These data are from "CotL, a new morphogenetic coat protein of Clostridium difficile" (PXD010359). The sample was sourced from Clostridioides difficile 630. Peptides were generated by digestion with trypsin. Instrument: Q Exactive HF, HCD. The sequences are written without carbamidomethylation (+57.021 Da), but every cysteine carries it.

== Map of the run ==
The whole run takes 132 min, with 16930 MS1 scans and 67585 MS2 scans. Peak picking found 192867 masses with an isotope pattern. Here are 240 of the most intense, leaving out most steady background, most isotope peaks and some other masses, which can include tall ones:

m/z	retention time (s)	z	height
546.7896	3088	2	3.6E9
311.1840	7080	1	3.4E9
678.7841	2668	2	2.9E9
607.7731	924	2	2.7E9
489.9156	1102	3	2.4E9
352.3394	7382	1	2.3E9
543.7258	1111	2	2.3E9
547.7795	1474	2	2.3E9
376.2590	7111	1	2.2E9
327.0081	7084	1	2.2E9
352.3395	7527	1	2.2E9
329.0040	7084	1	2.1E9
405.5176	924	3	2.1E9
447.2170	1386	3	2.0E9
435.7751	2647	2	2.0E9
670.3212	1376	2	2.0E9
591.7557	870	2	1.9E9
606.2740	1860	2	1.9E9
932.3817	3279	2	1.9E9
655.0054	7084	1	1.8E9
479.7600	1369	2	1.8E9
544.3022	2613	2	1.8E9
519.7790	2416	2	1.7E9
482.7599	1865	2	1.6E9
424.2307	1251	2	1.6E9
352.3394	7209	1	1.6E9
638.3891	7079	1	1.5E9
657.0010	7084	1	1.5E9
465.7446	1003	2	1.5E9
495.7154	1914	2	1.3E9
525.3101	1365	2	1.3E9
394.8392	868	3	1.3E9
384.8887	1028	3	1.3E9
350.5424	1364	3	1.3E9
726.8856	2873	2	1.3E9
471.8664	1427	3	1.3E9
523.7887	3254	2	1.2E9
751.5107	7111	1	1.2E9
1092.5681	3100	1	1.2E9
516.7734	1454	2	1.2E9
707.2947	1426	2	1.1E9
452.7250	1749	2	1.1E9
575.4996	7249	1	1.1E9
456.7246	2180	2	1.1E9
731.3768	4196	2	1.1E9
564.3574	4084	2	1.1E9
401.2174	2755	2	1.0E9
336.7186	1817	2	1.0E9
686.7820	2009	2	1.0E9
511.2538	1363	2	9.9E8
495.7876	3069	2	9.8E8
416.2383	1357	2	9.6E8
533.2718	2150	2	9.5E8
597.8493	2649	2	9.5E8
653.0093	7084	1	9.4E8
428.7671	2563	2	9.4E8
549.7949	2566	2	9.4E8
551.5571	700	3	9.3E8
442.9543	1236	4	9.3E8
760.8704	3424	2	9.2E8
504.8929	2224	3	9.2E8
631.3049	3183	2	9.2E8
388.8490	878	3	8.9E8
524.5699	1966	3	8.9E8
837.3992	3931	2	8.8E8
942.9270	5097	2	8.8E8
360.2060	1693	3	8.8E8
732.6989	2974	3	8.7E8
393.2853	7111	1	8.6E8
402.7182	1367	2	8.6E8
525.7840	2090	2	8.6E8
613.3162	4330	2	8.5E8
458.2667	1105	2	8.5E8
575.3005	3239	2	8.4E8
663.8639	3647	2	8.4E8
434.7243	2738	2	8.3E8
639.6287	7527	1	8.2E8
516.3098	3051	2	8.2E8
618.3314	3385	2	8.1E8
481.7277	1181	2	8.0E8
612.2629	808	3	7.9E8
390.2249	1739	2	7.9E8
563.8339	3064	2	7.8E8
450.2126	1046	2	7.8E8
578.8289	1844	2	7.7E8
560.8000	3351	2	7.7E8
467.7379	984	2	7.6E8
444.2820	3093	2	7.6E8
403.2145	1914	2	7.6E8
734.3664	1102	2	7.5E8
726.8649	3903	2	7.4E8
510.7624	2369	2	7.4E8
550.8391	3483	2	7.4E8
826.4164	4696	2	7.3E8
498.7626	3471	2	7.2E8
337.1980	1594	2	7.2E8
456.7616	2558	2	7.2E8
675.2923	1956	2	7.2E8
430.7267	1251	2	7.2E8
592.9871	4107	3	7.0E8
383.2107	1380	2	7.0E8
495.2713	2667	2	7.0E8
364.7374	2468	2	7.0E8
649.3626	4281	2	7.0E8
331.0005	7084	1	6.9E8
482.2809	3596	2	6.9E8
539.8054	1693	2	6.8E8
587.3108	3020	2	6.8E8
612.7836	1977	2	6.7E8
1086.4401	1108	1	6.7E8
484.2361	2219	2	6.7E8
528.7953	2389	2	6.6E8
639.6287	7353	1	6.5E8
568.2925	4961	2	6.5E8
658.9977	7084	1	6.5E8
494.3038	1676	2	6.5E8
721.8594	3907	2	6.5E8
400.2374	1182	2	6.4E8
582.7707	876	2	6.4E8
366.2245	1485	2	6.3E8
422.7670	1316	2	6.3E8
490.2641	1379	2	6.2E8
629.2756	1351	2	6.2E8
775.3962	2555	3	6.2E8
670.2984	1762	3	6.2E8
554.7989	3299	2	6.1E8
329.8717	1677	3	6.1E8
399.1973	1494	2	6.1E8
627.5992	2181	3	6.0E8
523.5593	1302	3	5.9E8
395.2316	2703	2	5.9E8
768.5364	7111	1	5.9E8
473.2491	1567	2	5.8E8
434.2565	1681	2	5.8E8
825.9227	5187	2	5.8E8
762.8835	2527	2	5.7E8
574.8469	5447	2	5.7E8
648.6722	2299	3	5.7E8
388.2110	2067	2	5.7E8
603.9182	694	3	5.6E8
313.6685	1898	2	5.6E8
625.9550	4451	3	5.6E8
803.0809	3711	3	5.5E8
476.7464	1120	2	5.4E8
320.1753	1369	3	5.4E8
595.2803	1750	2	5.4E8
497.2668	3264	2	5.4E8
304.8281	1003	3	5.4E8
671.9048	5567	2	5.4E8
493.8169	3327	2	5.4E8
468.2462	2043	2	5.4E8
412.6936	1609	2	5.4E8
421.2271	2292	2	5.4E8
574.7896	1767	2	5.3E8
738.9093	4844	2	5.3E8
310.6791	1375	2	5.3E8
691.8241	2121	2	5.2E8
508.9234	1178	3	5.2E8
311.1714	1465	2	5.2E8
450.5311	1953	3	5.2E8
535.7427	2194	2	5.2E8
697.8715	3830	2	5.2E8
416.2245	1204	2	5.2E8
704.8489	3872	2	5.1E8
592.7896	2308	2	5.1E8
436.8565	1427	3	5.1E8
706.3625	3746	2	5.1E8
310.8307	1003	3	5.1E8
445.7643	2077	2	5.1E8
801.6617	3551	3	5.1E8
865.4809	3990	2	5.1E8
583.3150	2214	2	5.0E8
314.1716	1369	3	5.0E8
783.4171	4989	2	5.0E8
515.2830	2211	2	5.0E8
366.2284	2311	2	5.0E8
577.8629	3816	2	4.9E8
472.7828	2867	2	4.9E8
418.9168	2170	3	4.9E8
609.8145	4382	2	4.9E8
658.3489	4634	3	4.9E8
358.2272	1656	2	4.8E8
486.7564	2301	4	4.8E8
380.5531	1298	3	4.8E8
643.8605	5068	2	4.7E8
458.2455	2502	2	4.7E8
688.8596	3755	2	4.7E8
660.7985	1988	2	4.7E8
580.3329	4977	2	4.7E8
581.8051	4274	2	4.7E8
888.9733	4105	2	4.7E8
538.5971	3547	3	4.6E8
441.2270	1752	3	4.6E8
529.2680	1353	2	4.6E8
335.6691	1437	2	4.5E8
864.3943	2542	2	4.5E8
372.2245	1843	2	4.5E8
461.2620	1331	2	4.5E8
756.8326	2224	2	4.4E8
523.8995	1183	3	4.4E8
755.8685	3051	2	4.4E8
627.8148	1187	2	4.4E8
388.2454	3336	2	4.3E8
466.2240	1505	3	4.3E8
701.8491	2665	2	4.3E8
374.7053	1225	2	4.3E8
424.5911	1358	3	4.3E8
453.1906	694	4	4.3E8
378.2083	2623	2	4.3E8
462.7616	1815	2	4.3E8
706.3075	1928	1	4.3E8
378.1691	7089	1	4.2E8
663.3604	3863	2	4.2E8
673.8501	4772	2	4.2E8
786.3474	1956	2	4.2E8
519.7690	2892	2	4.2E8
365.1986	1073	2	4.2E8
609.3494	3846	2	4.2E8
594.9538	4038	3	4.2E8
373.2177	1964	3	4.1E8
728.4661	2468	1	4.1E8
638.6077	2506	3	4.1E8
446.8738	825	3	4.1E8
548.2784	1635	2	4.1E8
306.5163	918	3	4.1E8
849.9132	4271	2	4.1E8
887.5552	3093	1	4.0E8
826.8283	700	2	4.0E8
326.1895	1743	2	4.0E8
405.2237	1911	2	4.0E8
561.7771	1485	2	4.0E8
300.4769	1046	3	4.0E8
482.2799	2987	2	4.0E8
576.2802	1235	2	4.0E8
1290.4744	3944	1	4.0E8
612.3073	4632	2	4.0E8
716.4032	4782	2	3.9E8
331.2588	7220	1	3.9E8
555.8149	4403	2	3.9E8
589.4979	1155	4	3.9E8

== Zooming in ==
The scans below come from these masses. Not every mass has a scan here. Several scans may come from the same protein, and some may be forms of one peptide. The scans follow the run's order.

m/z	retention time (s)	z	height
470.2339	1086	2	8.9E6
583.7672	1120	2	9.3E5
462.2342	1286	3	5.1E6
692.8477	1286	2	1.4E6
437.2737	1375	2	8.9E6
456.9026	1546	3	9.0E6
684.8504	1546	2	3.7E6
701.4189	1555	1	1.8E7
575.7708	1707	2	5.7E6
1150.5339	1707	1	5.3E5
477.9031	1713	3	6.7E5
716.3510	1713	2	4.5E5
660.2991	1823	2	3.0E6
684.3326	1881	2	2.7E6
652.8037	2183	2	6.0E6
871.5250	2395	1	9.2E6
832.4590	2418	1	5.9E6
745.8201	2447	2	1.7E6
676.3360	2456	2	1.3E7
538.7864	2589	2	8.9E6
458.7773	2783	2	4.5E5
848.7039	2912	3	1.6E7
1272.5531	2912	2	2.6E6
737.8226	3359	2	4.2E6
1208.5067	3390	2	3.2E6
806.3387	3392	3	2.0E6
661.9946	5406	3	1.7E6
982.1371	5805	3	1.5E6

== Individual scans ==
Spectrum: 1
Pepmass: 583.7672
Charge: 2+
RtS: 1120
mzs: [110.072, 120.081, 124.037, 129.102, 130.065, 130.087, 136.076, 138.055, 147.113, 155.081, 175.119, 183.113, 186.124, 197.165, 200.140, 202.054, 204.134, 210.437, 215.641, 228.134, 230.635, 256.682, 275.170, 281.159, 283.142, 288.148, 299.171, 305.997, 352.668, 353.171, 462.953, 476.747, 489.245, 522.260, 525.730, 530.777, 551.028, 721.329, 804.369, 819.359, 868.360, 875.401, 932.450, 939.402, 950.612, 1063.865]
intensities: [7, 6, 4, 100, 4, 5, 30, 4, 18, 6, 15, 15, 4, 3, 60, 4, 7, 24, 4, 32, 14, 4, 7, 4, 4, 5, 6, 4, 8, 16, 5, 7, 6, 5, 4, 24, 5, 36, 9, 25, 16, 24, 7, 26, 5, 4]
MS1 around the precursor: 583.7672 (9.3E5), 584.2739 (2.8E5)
Assignments:
  129.102 y1-H2O
  130.087 y1-NH3
  147.113 y1
  186.124 y2-H2O
  200.140 a2
  204.134 y2
  228.134 b2
  275.170 y3
  281.159 b3-H2O
  299.171 b3
  721.329 y8
  804.369 y9-CH4SO
  868.360 y9
  875.401 y10-CH4SO
  939.402 y10
Peptide call: NLAM[Oxidation]GCASAAGK
Match probability: 99%
Protein: Ferredoxin (CD630_02950, Q18D37)

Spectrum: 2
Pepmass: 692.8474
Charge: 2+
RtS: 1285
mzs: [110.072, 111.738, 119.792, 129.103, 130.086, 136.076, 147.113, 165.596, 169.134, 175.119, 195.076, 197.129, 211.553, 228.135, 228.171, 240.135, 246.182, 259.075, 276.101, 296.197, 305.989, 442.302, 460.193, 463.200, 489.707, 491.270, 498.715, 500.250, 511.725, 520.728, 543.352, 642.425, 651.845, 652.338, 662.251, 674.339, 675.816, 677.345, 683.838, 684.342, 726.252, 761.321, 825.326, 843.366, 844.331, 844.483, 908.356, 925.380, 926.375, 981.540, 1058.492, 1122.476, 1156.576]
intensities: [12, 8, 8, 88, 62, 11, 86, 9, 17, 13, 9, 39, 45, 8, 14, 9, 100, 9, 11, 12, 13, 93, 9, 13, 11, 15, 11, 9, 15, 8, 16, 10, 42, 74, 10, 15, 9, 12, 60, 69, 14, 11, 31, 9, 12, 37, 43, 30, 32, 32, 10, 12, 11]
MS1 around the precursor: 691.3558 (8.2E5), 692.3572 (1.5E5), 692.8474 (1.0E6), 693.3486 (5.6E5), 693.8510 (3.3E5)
Assignments:
  110.072 H immonium
  129.103 y1-H2O
  130.086 y1-NH3
  147.113 y1
  169.134 internal PV-CO
  197.129 internal PV
  228.171 y2-H2O
  246.182 y2
  259.075 b2-NH3
  276.101 b2
  296.197 internal PVV
  442.302 y4
  463.200 b8-H2O^2
  491.270 y9^2
  511.725 b9-H2O^2
  520.728 b9^2
  543.352 y5
  642.425 y6
  683.838 parent-H2O^2
  684.342 parent-NH3^2
  726.252 b6-NH3
  825.326 b7-NH3
  844.483 y8
  925.380 b8-H2O
  926.375 b8-NH3
  981.540 y9
Peptide call: QM[Oxidation]QHSDVTPVVK
Match probability: 99%
Protein: Ferredoxin (CD630_02950, Q18D37)

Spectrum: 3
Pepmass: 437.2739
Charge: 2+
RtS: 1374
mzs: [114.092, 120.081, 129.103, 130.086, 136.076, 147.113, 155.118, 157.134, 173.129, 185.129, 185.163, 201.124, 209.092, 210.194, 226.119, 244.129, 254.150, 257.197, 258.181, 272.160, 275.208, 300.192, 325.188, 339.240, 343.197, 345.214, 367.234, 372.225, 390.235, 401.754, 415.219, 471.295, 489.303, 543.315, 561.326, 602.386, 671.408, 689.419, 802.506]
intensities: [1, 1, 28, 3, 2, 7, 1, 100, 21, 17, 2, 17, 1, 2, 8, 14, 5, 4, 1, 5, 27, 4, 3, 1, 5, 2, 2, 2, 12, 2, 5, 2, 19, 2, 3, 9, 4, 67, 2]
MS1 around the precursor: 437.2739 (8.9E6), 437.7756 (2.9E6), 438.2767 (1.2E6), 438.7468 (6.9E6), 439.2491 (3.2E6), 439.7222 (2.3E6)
Assignments:
  129.103 y1-H2O
  130.086 y1-NH3
  147.113 y1
  157.134 a2
  173.129 internal IS-CO
  185.129 b2
  201.124 internal IS
  244.129 internal DK
  254.150 b3-H2O
  257.197 y2-H2O
  258.181 y2-NH3
  272.160 b3
  275.208 y2
  300.192 internal SIV
  343.197 internal VDK
  345.214 y6^2
  367.234 b4-H2O
  372.225 y3-H2O
  390.235 y3
  401.754 y7^2
  415.219 internal SIVD
  471.295 y4-H2O
  489.303 y4
  602.386 y5
  671.408 y6-H2O
  689.419 y6
  802.506 y7
Peptide call: AISIVDKK
Match probability: 99%
Protein: Ferredoxin (CD630_02950, Q18D37)

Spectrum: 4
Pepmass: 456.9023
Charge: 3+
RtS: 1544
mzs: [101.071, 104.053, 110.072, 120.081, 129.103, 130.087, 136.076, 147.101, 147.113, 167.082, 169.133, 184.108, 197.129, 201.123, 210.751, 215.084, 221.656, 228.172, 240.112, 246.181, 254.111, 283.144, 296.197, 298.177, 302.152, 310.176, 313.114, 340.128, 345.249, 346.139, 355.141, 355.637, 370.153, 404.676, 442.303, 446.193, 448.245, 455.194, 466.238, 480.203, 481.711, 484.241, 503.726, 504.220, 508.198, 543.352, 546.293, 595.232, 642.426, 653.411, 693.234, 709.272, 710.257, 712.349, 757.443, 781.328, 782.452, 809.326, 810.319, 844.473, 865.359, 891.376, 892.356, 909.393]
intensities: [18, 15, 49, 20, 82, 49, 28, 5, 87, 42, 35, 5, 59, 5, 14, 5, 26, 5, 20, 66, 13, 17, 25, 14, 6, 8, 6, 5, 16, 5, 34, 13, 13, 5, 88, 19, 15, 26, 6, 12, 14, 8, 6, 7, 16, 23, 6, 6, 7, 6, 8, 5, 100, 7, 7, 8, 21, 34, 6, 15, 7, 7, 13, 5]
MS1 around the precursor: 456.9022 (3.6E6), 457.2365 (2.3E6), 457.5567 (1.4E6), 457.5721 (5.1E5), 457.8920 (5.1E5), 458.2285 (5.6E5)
Relative to scan 2, this peptide measures about 16.00 Da lighter. The peaks in common include that scan's y1, y2, y4, y5, y6 and y8.
Assignments:
  101.071 a1
  104.053 M immonium
  110.072 H immonium
  129.103 y1-H2O
  130.087 y1-NH3
  147.113 y1
  169.133 internal PV-CO
  197.129 internal PV
  201.123 internal VT
  221.656 y4^2
  228.172 y2-H2O
  246.181 y2
  254.111 b4-H2O^2
  296.197 internal PVV
  298.177 internal VTP
  340.128 internal HSD
  345.249 y3
  355.141 b6-H2O^2
  355.637 b6-NH3^2
  370.153 b3-H2O
  404.676 b7-H2O^2
  442.303 y4
  455.194 b8-H2O^2
  503.726 b9-H2O^2
  504.220 b9-NH3^2
  508.198 b4-NH3
  543.352 y5
  546.293 y10-H2O^2
  595.232 b5-NH3
  642.426 y6
  709.272 b6-H2O
  710.257 b6-NH3
  757.443 y7
  809.326 b7-NH3
  844.473 y8
  909.393 b8-H2O
Peptide call: QMQHSDVTPVVK
Match probability: 99%
Protein: Ferredoxin (CD630_02950, Q18D37)

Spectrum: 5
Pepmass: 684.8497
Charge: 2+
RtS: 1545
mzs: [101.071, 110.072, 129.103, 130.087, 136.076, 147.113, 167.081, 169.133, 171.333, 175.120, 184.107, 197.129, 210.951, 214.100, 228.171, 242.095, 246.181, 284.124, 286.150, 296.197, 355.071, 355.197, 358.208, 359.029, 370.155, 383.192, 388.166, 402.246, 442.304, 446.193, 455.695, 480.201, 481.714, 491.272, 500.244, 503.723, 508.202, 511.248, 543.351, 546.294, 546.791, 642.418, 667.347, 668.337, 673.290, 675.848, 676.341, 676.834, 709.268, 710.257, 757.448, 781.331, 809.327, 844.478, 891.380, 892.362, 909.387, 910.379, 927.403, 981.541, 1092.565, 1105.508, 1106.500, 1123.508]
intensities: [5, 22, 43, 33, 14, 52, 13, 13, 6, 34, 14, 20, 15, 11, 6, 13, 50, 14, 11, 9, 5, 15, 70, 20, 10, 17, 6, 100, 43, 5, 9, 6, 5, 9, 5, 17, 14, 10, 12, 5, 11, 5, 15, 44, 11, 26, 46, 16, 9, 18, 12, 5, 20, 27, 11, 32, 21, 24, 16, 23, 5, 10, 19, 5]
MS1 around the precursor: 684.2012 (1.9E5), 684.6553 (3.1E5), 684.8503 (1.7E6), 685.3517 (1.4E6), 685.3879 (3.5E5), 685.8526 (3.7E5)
Same neutral mass as scan 4, in a different charge state and at about the same time. Recurring here: scan 4's y1, y2, y4, y5, y6, y7 and y8.
Assignments:
  101.071 a1
  110.072 H immonium
  129.103 y1-H2O
  130.087 y1-NH3
  147.113 y1
  169.133 internal PV-CO
  197.129 internal PV
  228.171 y2-H2O
  242.095 b2-H2O
  246.181 y2
  296.197 internal PVV
  370.155 b3-H2O
  388.166 b3
  442.304 y4
  455.695 b8-NH3^2
  491.272 y9^2
  503.723 b9-H2O^2
  508.202 b4-NH3
  543.351 y5
  546.294 y10-H2O^2
  546.791 y10-NH3^2
  642.418 y6
  675.848 parent-H2O^2
  676.341 parent-NH3^2
  709.268 b6-H2O
  710.257 b6-NH3
  757.448 y7
  809.327 b7-NH3
  844.478 y8
  909.387 b8-H2O
  910.379 b8-NH3
  927.403 b8
  981.541 y9
  1092.565 y10-NH3
  1105.508 b10-H2O
  1106.500 b10-NH3
Peptide call: QMQHSDVTPVVK
Match probability: 99%
Protein: Ferredoxin (CD630_02950, Q18D37)

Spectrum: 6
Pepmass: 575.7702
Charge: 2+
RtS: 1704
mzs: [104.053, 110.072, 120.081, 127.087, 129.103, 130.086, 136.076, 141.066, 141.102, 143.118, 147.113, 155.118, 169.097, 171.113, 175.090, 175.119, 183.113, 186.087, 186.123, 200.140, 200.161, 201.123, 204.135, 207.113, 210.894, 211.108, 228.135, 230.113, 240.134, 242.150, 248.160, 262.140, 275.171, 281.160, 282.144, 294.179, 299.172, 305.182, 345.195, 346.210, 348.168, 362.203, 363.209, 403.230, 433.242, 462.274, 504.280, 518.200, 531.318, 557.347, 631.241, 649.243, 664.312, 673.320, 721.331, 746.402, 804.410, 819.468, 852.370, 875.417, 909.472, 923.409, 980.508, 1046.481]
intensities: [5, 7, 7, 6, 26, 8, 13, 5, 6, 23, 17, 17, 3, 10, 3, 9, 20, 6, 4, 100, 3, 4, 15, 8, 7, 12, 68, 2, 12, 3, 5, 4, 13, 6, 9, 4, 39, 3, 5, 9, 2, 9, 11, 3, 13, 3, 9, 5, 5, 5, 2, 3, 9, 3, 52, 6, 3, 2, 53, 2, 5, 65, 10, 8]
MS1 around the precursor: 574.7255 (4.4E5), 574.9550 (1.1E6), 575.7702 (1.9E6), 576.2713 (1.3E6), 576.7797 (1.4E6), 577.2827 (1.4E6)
Compared with scan 1, this peptide measures about 15.99 Da lighter. Recurring here: that scan's b2, b3, y1, y2, y3 and y8. Shifted by that mass: scan 1's y9 to 852.370, y10 to 923.409.
Assignments:
  104.053 M immonium
  129.103 y1-H2O
  130.086 y1-NH3
  147.113 y1
  186.123 y2-H2O
  200.140 a2
  204.135 y2
  211.108 b2-NH3
  228.135 b2
  230.113 internal ASA
  275.171 y3
  281.160 b3-H2O
  282.144 b3-NH3
  299.172 b3
  346.210 y4
  433.242 y5
  504.280 y6
  664.312 y7
  721.331 y8
  852.370 y9
  923.409 y10
Peptide call: NLAMGCASAAGK
Match probability: 99%
Protein: Ferredoxin (CD630_02950, Q18D37)

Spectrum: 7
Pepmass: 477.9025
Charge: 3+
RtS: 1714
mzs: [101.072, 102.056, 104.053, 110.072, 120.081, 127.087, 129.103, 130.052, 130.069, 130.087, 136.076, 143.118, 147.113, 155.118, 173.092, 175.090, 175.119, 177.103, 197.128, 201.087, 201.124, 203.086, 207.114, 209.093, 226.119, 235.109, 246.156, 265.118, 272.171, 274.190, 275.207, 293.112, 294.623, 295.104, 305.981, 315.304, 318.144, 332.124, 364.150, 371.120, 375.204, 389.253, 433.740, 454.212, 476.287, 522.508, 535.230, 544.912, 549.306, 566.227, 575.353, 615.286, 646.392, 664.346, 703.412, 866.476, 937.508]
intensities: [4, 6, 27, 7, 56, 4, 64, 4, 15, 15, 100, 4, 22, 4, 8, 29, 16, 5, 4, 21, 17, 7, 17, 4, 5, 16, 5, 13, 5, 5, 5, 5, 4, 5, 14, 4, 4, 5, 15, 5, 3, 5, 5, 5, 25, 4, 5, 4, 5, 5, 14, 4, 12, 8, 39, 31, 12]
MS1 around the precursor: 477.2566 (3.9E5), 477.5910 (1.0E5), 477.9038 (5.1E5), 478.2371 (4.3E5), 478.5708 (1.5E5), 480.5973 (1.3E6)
Assignments:
  102.056 E immonium
  104.053 M immonium
  129.103 y1-H2O
  130.087 y1-NH3
  136.076 Y immonium
  147.113 y1
  173.092 internal AE-CO
  175.090 a2
  201.087 internal AE
  203.086 b2
  207.114 internal YA-CO
  235.109 internal YA
  265.118 internal EY-CO
  275.207 y2
  293.112 internal EY
  332.124 b3
  364.150 internal AEY
  389.253 y3
  433.740 y8^2
  476.287 y4
  566.227 b5
  575.353 y5
  646.392 y6
  703.412 y7
  866.476 y8
  937.508 y9
Peptide call: MAEYAYGAVSNKK
Match probability: 99%
Protein: Ferredoxin (CD630_02950, Q18D37)

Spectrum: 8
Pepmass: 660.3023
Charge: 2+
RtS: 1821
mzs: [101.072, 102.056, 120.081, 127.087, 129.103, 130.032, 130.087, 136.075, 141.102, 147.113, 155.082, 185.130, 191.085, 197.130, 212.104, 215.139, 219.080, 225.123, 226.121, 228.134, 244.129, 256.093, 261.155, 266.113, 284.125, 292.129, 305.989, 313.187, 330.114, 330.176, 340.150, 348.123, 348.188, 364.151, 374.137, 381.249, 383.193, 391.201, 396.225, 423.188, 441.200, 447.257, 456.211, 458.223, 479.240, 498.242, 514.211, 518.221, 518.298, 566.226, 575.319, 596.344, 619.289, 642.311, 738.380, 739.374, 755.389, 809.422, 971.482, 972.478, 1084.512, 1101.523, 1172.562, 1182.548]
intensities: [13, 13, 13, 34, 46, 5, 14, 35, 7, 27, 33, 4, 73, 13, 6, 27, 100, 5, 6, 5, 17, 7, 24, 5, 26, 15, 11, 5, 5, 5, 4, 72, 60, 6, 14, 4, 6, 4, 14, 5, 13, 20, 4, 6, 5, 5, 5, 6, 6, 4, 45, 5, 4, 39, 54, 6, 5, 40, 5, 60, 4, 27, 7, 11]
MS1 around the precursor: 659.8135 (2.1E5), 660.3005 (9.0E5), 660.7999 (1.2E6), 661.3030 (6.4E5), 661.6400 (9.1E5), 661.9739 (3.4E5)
Assignments:
  102.056 E immonium
  129.103 y1-H2O
  130.087 y1-NH3
  136.075 Y immonium
  147.113 y1
  155.082 b2-CH4SO
  191.085 a2
  219.080 b2
  228.134 internal GAV
  244.129 y2-NH3
  261.155 y2
  284.125 b3-CH4SO
  292.129 internal AYG
  330.114 b3-H2O
  330.176 y3-H2O
  348.123 b3
  348.188 y3
  364.151 internal AEY
  391.201 internal YGAV
  447.257 y4
  518.298 y5
  575.319 y6
  738.380 y7
  809.422 y8
  972.478 y9
  1101.523 y10
  1172.562 y11
Peptide call: M[Oxidation]AEYAYGAVSNK
Match probability: 99%
Protein: Ferredoxin (CD630_02950, Q18D37)

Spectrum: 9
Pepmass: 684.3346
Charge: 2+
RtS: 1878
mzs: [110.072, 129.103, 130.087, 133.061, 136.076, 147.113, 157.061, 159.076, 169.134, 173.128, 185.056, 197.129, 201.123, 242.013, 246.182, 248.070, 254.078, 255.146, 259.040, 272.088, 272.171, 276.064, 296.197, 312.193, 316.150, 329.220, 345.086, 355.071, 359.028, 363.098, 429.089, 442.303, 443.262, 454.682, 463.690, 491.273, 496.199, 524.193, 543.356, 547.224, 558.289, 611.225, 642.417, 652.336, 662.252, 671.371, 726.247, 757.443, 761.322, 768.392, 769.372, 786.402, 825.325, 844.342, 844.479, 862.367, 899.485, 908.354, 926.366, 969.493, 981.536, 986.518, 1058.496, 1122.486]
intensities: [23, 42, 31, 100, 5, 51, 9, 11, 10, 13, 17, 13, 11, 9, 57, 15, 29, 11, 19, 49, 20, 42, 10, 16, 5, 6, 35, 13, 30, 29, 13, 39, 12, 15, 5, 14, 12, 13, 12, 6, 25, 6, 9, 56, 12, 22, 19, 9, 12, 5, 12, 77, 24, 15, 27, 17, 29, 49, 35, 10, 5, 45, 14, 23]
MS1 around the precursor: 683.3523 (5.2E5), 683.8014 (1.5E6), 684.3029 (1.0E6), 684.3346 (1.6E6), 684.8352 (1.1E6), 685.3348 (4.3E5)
Against scan 2, the neutral mass is about 17.03 Da lighter. Recurring here: that scan's y1, y2, y4, y5, y6, y8, y9 and y9^2.
Assignments:
  110.072 H immonium
  129.103 y1-H2O
  130.087 y1-NH3
  147.113 y1
  246.182 y2
  296.197 internal PVV
  316.150 internal DVT
  442.303 y4
  454.682 b8-H2O^2
  463.690 b8^2
  491.273 y9^2
  496.199 a4
  524.193 b4
  543.356 y5
  547.224 b5-CH4SO
  611.225 b5
  642.417 y6
  652.336 parent-CH4SO^2
  662.252 b6-CH4SO
  726.247 b6
  757.443 y7
  761.322 b7-CH4SO
  825.325 b7
  844.479 y8
  862.367 b8-CH4SO
  908.354 b8-H2O
  926.366 b8
  981.536 y9
  1058.496 b10-CH4SO
  1122.486 b10
Peptide call: [Gln->pyro-Glu]-QM[Oxidation]QHSDVTPVVK
Match probability: 99%
Protein: Ferredoxin (CD630_02950, Q18D37)

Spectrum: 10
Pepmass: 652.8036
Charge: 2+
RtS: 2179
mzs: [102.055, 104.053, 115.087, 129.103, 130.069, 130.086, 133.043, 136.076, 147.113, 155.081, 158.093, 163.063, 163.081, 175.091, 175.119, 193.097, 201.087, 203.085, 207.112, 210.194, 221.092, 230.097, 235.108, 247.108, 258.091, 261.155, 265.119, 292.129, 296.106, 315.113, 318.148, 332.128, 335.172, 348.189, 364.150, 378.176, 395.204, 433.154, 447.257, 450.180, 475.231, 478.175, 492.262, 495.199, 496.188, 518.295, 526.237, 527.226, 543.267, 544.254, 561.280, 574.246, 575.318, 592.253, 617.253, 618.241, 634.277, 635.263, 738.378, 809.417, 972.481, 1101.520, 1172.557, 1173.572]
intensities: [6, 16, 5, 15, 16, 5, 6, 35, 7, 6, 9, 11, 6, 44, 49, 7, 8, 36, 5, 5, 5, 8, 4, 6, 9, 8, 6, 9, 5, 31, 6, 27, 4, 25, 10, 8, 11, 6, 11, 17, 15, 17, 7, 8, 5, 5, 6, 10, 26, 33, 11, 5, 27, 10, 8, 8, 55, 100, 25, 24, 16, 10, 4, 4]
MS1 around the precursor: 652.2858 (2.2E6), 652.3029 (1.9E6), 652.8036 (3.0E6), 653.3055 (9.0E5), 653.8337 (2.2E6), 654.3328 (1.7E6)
Assignments:
  102.055 E immonium
  104.053 M immonium
  129.103 y1-H2O
  130.086 y1-NH3
  136.076 Y immonium
  147.113 y1
  175.091 a2
  203.085 b2
  261.155 y2
  292.129 internal AYG
  332.128 b3
  348.189 y3
  364.150 internal AEY
  447.257 y4
  518.295 y5
  575.318 y6
  738.378 y7
  809.417 y8
  972.481 y9
  1101.520 y10
  1172.557 y11
Peptide call: MAEYAYGAVSNK picked at isotope +1
Match probability: 99%
Protein: Ferredoxin (CD630_02950, Q18D37)

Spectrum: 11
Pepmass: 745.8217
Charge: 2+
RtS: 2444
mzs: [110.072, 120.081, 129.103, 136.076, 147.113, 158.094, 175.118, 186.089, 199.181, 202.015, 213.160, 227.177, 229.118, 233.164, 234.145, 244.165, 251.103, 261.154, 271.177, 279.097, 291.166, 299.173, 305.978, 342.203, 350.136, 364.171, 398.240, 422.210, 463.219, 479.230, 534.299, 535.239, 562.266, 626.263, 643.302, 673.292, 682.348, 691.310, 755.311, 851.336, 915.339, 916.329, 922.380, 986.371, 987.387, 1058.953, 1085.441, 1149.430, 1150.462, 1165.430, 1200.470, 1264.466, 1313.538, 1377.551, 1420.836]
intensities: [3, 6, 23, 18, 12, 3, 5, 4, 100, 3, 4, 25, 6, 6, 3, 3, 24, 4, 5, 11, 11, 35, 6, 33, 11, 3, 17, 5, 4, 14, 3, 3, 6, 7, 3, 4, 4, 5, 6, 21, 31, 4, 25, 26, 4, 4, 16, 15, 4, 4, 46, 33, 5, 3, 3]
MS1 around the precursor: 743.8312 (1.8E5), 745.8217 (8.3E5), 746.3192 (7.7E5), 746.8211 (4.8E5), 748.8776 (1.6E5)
Assignments:
  129.103 y1-H2O
  136.076 Y immonium
  147.113 y1
  199.181 a2
  227.177 b2
  229.118 internal ID
  234.145 y2
  251.103 internal DY-CO
  279.097 internal DY
  291.166 y3
  342.203 b3
  350.136 internal DYA
  422.210 y4
  463.219 internal IDYA
  479.230 y5
  562.266 y6-CH4SO
  626.263 y6
  691.310 y7-CH4SO
  755.311 y7
  851.336 y8-CH4SO
  915.339 y8
  922.380 y9-CH4SO
  986.371 y9
  1085.441 y10-CH4SO
  1149.430 y10
  1200.470 b10
  1264.466 y11
  1377.551 y12
Peptide call: IIDYACEM[Oxidation]GMGSK
Match probability: 99%
Protein: Ferredoxin (CD630_02950, Q18D37)

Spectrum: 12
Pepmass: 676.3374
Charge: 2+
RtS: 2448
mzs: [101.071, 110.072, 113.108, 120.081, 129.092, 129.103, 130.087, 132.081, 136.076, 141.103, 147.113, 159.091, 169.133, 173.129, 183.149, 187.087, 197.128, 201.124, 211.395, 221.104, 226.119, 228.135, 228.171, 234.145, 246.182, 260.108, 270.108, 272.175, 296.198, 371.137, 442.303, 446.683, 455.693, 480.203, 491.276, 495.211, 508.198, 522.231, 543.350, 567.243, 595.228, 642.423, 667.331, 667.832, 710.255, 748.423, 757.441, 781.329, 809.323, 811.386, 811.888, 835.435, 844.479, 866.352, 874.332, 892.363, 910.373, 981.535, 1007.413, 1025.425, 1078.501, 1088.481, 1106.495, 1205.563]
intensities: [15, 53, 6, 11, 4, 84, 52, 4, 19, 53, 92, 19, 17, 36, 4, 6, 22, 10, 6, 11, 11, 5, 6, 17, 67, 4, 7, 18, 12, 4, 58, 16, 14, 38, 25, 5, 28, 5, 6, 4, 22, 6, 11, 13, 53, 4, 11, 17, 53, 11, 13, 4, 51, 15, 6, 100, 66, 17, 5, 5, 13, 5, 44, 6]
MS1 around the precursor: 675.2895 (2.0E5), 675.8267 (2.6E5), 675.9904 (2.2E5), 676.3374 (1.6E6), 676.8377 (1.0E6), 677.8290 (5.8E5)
Compared with scan 9, this peptide measures about 15.99 Da lighter. Shared peaks include that scan's y2, y4, y5, y6, y7, y8, y9 and y9^2. Moved by the same mass: that scan's b4 to 508.198, b5 to 595.228, b6 to 710.255, b7 to 809.323, b8 to 910.373.
Assignments:
  101.071 Q immonium
  110.072 H immonium
  129.103 y1-H2O
  130.087 y1-NH3
  147.113 y1
  169.133 internal PV-CO
  173.129 internal VT-CO
  197.128 internal PV
  201.124 internal VT
  228.171 y2-H2O
  246.182 y2
  260.108 internal MQ
  296.198 internal PVV
  371.137 b3
  442.303 y4
  446.683 b8-H2O^2
  455.693 b8^2
  480.203 a4
  491.276 y9^2
  495.211 b9-H2O^2
  508.198 b4
  543.350 y5
  595.228 b5
  642.423 y6
  667.331 parent-H2O^2
  667.832 parent-NH3^2
  710.255 b6
  757.441 y7
  781.329 a7
  809.323 b7
  844.479 y8
  892.363 b8-H2O
  910.373 b8
  981.535 y9
  1078.501 a10
  1088.481 b10-H2O
  1106.495 b10
  1205.563 b11
Peptide call: [Gln->pyro-Glu]-QMQHSDVTPVVK
Match probability: 99%
Protein: Ferredoxin (CD630_02950, Q18D37)

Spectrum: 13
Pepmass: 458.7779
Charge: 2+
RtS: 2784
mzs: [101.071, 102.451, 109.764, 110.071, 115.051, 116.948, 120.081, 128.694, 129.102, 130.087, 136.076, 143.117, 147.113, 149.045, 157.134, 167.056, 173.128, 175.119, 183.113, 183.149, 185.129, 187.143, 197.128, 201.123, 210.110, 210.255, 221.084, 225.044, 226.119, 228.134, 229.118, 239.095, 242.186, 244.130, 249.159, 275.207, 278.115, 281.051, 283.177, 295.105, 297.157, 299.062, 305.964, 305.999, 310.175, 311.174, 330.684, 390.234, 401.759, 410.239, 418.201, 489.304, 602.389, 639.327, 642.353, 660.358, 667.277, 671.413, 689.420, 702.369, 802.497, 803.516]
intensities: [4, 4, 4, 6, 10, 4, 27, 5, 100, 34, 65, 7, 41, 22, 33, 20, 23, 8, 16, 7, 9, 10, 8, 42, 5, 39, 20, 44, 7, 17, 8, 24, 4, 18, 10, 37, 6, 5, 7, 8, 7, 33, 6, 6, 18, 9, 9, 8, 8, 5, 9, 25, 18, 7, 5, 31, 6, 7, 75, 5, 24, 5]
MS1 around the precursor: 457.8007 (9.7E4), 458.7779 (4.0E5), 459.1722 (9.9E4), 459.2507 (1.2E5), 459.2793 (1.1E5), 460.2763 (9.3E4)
Against scan 3, the neutral mass is about 43.01 Da heavier. The peaks in common include scan 3's y1, y2, y3, y4, y5, y6, y7 and y7^2. Moved by the same mass: scan 3's b2 to 228.134.
Assignments:
  115.051 b1
  129.102 y1-H2O
  130.087 y1-NH3
  147.113 y1
  228.134 b2
  275.207 y2
  297.157 b3-H2O
  390.234 y3
  401.759 y7^2
  410.239 b4-H2O
  489.304 y4
  602.389 y5
  642.353 b6
  671.413 y6-H2O
  689.420 y6
  802.497 y7
Peptide call: [Carbamyl]-AISIVDKK
Match probability: 85%
Protein: Ferredoxin (CD630_02950, Q18D37)

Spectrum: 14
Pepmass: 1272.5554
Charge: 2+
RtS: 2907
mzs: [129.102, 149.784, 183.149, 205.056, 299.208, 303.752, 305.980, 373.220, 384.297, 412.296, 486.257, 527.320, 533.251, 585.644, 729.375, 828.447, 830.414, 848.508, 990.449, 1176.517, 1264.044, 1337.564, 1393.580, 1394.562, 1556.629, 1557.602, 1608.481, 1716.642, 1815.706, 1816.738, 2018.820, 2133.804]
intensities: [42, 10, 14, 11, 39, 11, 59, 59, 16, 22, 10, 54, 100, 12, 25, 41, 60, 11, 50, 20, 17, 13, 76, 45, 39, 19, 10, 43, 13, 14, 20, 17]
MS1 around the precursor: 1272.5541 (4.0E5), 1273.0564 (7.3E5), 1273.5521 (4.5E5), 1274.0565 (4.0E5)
Assignments:
  299.208 b3
  373.220 y3
  384.297 a4
  412.296 b4
  527.320 b5
  533.251 y4
  729.375 b7
  828.447 b8
  830.414 y7
  990.449 y8
  1176.517 y10
  1264.044 parent-NH3^2
  1393.580 y12
  1556.629 y13
  1716.642 y14
Peptide call: KAVIDSDVCYGCGECPTVCPTR
Match probability: 99%
Protein: Ferredoxin (CD630_02950, Q18D37)

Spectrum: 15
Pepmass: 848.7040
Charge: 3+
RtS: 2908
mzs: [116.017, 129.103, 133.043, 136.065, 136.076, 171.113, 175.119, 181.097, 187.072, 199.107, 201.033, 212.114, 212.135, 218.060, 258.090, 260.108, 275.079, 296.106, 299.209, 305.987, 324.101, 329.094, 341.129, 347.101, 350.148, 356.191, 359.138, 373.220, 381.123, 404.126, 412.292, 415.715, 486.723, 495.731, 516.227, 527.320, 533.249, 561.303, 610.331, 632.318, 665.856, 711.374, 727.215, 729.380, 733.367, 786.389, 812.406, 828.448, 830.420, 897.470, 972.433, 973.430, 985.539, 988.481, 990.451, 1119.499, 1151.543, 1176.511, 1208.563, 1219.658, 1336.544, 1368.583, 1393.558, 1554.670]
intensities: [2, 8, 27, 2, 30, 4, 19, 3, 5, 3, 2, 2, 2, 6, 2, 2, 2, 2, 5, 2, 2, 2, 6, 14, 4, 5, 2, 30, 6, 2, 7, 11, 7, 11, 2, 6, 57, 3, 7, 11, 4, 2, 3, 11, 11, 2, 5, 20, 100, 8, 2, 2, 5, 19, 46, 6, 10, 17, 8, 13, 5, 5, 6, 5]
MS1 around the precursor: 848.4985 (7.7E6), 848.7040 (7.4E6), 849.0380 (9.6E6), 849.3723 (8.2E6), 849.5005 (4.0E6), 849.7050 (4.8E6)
Same neutral mass as scan 14, at another charge and at about the same time. Shared peaks include scan 14's b7, b8, y3, y4, y7, y8, y10 and y12.
Assignments:
  133.043 C(cam) immonium
  136.076 Y immonium
  171.113 internal AV
  175.119 y1
  181.097 internal PT-H2O
  187.072 internal GE
  199.107 internal PT
  218.060 internal GC
  258.090 internal CP
  260.108 internal VC
  275.079 internal GCG
  296.106 internal CY-CO
  299.209 b3
  324.101 internal CY
  329.094 internal CGE-H2O
  341.129 internal CPT-H2O
  347.101 internal CGE
  356.191 y3-NH3
  359.138 internal CPT
  373.220 y3
  381.123 internal CYG
  404.126 internal GCGE
  412.292 b4
  415.715 y7^2
  486.723 y8-H2O^2
  495.731 y8^2
  516.227 y4-NH3
  527.320 b5
  533.249 y4
  632.318 y5
  711.374 b7-H2O
  729.380 b7
  733.367 y6
  812.406 y7-H2O
  828.448 b8
  830.420 y7
  972.433 y8-H2O
  973.430 y8-NH3
  988.481 b9
  990.451 y8
  1119.499 y9
  1151.543 b10
  1176.511 y10
  1208.563 b11
  1336.544 y11
  1368.583 b12
  1393.558 y12
  1554.670 b14
Peptide call: KAVIDSDVCYGCGECPTVCPTR
Match probability: 99%
Protein: Ferredoxin (CD630_02950, Q18D37)

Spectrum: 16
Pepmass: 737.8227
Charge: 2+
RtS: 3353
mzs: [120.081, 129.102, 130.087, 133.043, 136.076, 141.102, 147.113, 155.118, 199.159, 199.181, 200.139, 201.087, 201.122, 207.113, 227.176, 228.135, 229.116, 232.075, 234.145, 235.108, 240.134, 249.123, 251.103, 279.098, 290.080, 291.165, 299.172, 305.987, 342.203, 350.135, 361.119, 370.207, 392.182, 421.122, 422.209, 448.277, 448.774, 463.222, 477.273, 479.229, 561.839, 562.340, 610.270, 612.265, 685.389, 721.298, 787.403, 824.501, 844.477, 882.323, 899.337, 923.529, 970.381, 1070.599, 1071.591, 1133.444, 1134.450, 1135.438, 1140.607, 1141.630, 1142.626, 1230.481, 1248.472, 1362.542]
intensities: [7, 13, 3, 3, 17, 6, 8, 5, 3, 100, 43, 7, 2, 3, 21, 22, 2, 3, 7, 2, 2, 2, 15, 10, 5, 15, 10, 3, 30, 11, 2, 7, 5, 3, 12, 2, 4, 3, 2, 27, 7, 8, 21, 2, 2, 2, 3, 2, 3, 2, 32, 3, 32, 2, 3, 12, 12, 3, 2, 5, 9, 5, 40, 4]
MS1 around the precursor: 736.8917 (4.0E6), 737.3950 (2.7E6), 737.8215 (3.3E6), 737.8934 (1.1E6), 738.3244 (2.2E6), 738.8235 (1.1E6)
Relative to scan 11, the neutral mass is about 16.00 Da lighter. Recurring here: scan 11's b2, b3, y1, y2, y3, y4 and y5. Moved by the same mass: that scan's y6 to 610.270, y8 to 899.337, y9 to 970.381, y10 to 1133.444, y11 to 1248.472.
Assignments:
  129.102 y1-H2O
  130.087 y1-NH3
  133.043 C(cam) immonium
  136.076 Y immonium
  147.113 y1
  199.181 a2
  201.122 internal ID-CO
  207.113 internal YA-CO
  227.176 b2
  229.116 internal ID
  232.075 internal AC
  234.145 y2
  235.108 internal YA
  251.103 internal DY-CO
  279.098 internal DY
  290.080 internal CE
  291.165 y3
  342.203 b3
  350.135 internal DYA
  361.119 internal ACE
  392.182 internal IDY
  421.122 internal CEM
  422.209 y4
  463.222 internal IDYA
  479.229 y5
  610.270 y6
  721.298 y7-H2O
  882.323 y8-NH3
  899.337 y8
  970.381 y9
  1133.444 y10
  1134.450 y10 M+1
  1248.472 y11
Peptide call: IIDYACEMGMGSK
Match probability: 99%
Protein: Ferredoxin (CD630_02950, Q18D37)

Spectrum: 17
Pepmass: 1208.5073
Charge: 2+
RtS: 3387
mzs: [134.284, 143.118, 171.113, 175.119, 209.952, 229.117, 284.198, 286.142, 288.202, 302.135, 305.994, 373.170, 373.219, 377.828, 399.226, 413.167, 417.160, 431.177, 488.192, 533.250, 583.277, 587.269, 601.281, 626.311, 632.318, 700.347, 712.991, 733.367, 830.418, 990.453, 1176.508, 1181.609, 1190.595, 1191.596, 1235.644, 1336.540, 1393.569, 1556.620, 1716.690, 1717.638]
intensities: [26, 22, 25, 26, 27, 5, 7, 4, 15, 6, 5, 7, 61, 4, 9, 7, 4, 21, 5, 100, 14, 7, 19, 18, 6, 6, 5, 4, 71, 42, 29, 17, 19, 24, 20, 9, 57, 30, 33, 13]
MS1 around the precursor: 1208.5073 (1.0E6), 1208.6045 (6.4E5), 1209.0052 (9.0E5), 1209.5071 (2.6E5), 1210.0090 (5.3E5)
Against scan 15, the neutral mass is about 128.09 Da lighter. Recurring here: that scan's y4, y5, y6, y7, y8, y10, y11 and y12. Shifted by that mass: scan 15's b3 to 171.113 (b2 here), b4 to 284.198 (b3 here), b5 to 399.226 (b4 here), b7 to 601.281 (b6 here), b8 to 700.347 (b7 here).
Assignments:
  143.118 a2
  171.113 b2
  175.119 y1
  229.117 internal ID
  284.198 b3
  302.135 internal SDV
  373.219 y3
  399.226 b4
  417.160 internal DSDV
  431.177 internal IDSD
  533.250 y4
  583.277 b6-H2O
  601.281 b6
  632.318 y5
  700.347 b7
  733.367 y6
  830.418 y7
  990.453 y8
  1176.508 y10
  1336.540 y11
  1393.569 y12
  1556.620 y13
Peptide call: AVIDSDVCYGCGECPTVCPTR
Match probability: 99%
Protein: Ferredoxin (CD630_02950, Q18D37)

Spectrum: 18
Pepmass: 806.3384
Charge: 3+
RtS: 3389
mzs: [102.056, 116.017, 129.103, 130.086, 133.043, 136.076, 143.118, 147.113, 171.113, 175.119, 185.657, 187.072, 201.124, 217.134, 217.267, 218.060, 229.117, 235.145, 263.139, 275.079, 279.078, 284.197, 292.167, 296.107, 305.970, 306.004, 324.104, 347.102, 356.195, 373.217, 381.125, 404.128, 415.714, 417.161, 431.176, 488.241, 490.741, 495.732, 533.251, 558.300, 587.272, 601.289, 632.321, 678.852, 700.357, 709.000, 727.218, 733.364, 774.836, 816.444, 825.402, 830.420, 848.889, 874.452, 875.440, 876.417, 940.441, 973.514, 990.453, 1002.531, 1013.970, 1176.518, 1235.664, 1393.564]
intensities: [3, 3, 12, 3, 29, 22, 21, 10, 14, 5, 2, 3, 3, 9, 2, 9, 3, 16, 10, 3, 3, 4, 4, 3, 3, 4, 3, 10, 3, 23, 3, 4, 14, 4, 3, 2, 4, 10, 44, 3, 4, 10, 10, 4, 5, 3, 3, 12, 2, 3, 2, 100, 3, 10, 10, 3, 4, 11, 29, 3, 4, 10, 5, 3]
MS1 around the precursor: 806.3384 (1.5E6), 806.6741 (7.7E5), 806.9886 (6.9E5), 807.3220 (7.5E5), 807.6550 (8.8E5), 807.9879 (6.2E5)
Assignments:
  102.056 E immonium
  133.043 C(cam) immonium
  136.076 Y immonium
  143.118 a2
  171.113 b2
  175.119 y1
  187.072 internal GE
  201.124 internal TV
  218.060 internal GC
  229.117 internal ID
  275.079 internal GCG
  284.197 b3
  296.107 internal CY-CO
  324.104 internal CY
  347.102 internal CGE
  356.195 y3-NH3
  373.217 y3
  381.125 internal CYG
  404.128 internal GCGE
  415.714 y7^2
  417.161 internal DSDV
  431.176 internal IDSD
  495.732 y8^2
  533.251 y4
  601.289 b6
  632.321 y5
  700.357 b7
  733.364 y6
  830.420 y7
  990.453 y8
  1176.518 y10
  1393.564 y12
Peptide call: AVIDSDVCYGCGECPTVCPTR picked at isotope +1
Match probability: 99%
Protein: Ferredoxin (CD630_02950, Q18D37)

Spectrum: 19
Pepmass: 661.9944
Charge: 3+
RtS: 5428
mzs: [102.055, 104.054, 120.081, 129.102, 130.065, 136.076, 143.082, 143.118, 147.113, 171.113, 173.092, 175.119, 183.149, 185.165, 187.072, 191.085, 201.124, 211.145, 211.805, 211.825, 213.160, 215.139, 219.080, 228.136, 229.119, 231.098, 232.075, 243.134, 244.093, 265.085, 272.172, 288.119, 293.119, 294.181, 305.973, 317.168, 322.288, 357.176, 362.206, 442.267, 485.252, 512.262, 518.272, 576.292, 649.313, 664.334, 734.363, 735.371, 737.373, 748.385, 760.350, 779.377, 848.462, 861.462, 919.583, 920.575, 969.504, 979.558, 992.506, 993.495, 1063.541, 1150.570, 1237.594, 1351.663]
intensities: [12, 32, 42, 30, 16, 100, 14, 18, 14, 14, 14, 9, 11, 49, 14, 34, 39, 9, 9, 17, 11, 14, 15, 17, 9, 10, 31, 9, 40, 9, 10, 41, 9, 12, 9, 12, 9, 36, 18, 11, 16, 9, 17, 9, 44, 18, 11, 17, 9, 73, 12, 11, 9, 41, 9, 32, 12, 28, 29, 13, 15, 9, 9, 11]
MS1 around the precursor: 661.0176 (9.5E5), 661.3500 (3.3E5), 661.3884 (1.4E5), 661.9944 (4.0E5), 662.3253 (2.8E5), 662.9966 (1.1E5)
Assignments:
  102.055 E immonium
  104.054 M immonium
  120.081 F immonium
  129.102 y1-H2O
  136.076 Y immonium
  143.118 a2
  147.113 y1
  171.113 b2
  185.165 internal IV-CO
  187.072 internal GE
  191.085 internal MS-CO
  213.160 internal IV
  215.139 internal EI-CO
  219.080 internal MS
  228.136 b3
  243.134 internal EI
  244.093 internal GGE
  294.181 y2
  357.176 b4
  518.272 y4
  649.313 y5
  748.385 y6
  861.462 y7
  992.506 y8
  1063.541 y9
  1150.570 y10
  1237.594 y11
  1351.663 y12
Peptide call: IGGEIYNSSAMIVMSHFK
Match probability: 99%
Protein: Ferredoxin (CD630_02950, Q18D37)

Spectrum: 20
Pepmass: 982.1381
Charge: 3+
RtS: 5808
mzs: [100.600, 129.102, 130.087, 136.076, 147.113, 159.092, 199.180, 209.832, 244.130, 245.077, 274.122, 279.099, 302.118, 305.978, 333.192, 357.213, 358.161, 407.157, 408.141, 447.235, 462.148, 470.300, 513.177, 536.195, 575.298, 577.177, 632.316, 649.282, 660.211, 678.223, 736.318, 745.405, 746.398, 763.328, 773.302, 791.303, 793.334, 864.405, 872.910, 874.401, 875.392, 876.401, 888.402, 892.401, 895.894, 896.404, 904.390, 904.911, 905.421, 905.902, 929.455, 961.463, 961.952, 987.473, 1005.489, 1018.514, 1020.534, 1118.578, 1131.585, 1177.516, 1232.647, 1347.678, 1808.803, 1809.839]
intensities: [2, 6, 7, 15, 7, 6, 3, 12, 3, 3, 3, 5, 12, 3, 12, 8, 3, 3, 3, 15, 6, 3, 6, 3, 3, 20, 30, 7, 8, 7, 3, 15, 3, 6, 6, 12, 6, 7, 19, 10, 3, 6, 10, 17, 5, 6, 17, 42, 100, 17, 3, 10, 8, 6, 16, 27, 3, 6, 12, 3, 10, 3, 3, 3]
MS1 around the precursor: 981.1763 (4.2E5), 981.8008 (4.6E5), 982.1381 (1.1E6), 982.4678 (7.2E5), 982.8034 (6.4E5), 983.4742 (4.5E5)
Assignments: no assignments
Peptide call: unassigned

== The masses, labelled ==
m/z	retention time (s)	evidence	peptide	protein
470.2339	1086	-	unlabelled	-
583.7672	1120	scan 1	NLAM[Oxidation]GCASAAGK	Ferredoxin (Q18D37)
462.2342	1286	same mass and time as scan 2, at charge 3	QM[Oxidation]QHSDVTPVVK	Ferredoxin (Q18D37)
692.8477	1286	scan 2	QM[Oxidation]QHSDVTPVVK	Ferredoxin (Q18D37)
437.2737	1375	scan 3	AISIVDKK	Ferredoxin (Q18D37)
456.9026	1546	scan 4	QMQHSDVTPVVK	Ferredoxin (Q18D37)
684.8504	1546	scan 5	QMQHSDVTPVVK	Ferredoxin (Q18D37)
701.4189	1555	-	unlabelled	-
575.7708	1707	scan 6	NLAMGCASAAGK	Ferredoxin (Q18D37)
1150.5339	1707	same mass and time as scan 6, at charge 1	NLAMGCASAAGK	Ferredoxin (Q18D37)
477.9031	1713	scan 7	MAEYAYGAVSNKK	Ferredoxin (Q18D37)
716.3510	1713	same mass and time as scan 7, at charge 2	MAEYAYGAVSNKK	Ferredoxin (Q18D37)
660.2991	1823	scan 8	M[Oxidation]AEYAYGAVSNK	Ferredoxin (Q18D37)
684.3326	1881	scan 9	[Gln->pyro-Glu]-QM[Oxidation]QHSDVTPVVK	Ferredoxin (Q18D37)
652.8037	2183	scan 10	MAEYAYGAVSNK picked at isotope +1	Ferredoxin (Q18D37)
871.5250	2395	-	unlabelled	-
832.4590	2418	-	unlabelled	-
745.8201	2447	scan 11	IIDYACEM[Oxidation]GMGSK	Ferredoxin (Q18D37)
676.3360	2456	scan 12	[Gln->pyro-Glu]-QMQHSDVTPVVK	Ferredoxin (Q18D37)
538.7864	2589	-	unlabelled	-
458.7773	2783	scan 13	[Carbamyl]-AISIVDKK	Ferredoxin (Q18D37)
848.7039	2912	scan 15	KAVIDSDVCYGCGECPTVCPTR	Ferredoxin (Q18D37)
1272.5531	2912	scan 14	KAVIDSDVCYGCGECPTVCPTR	Ferredoxin (Q18D37)
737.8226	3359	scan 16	IIDYACEMGMGSK	Ferredoxin (Q18D37)
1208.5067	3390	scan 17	AVIDSDVCYGCGECPTVCPTR	Ferredoxin (Q18D37)
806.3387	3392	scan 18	AVIDSDVCYGCGECPTVCPTR picked at isotope +1	Ferredoxin (Q18D37)
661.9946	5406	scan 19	IGGEIYNSSAMIVMSHFK	Ferredoxin (Q18D37)
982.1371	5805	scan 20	unlabelled	-

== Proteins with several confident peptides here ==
- Scans 1, 2, 3, 4, 5, 6, 7, 8, 9, 10, 11, 12, 13, 14, 15, 16, 17, 18 and 19: 9 peptides of Ferredoxin (CD630_02950, Q18D37). These scans cover residues 140-157, 170-193, 211-239, 256-268 and 338-350 of its 357 residues.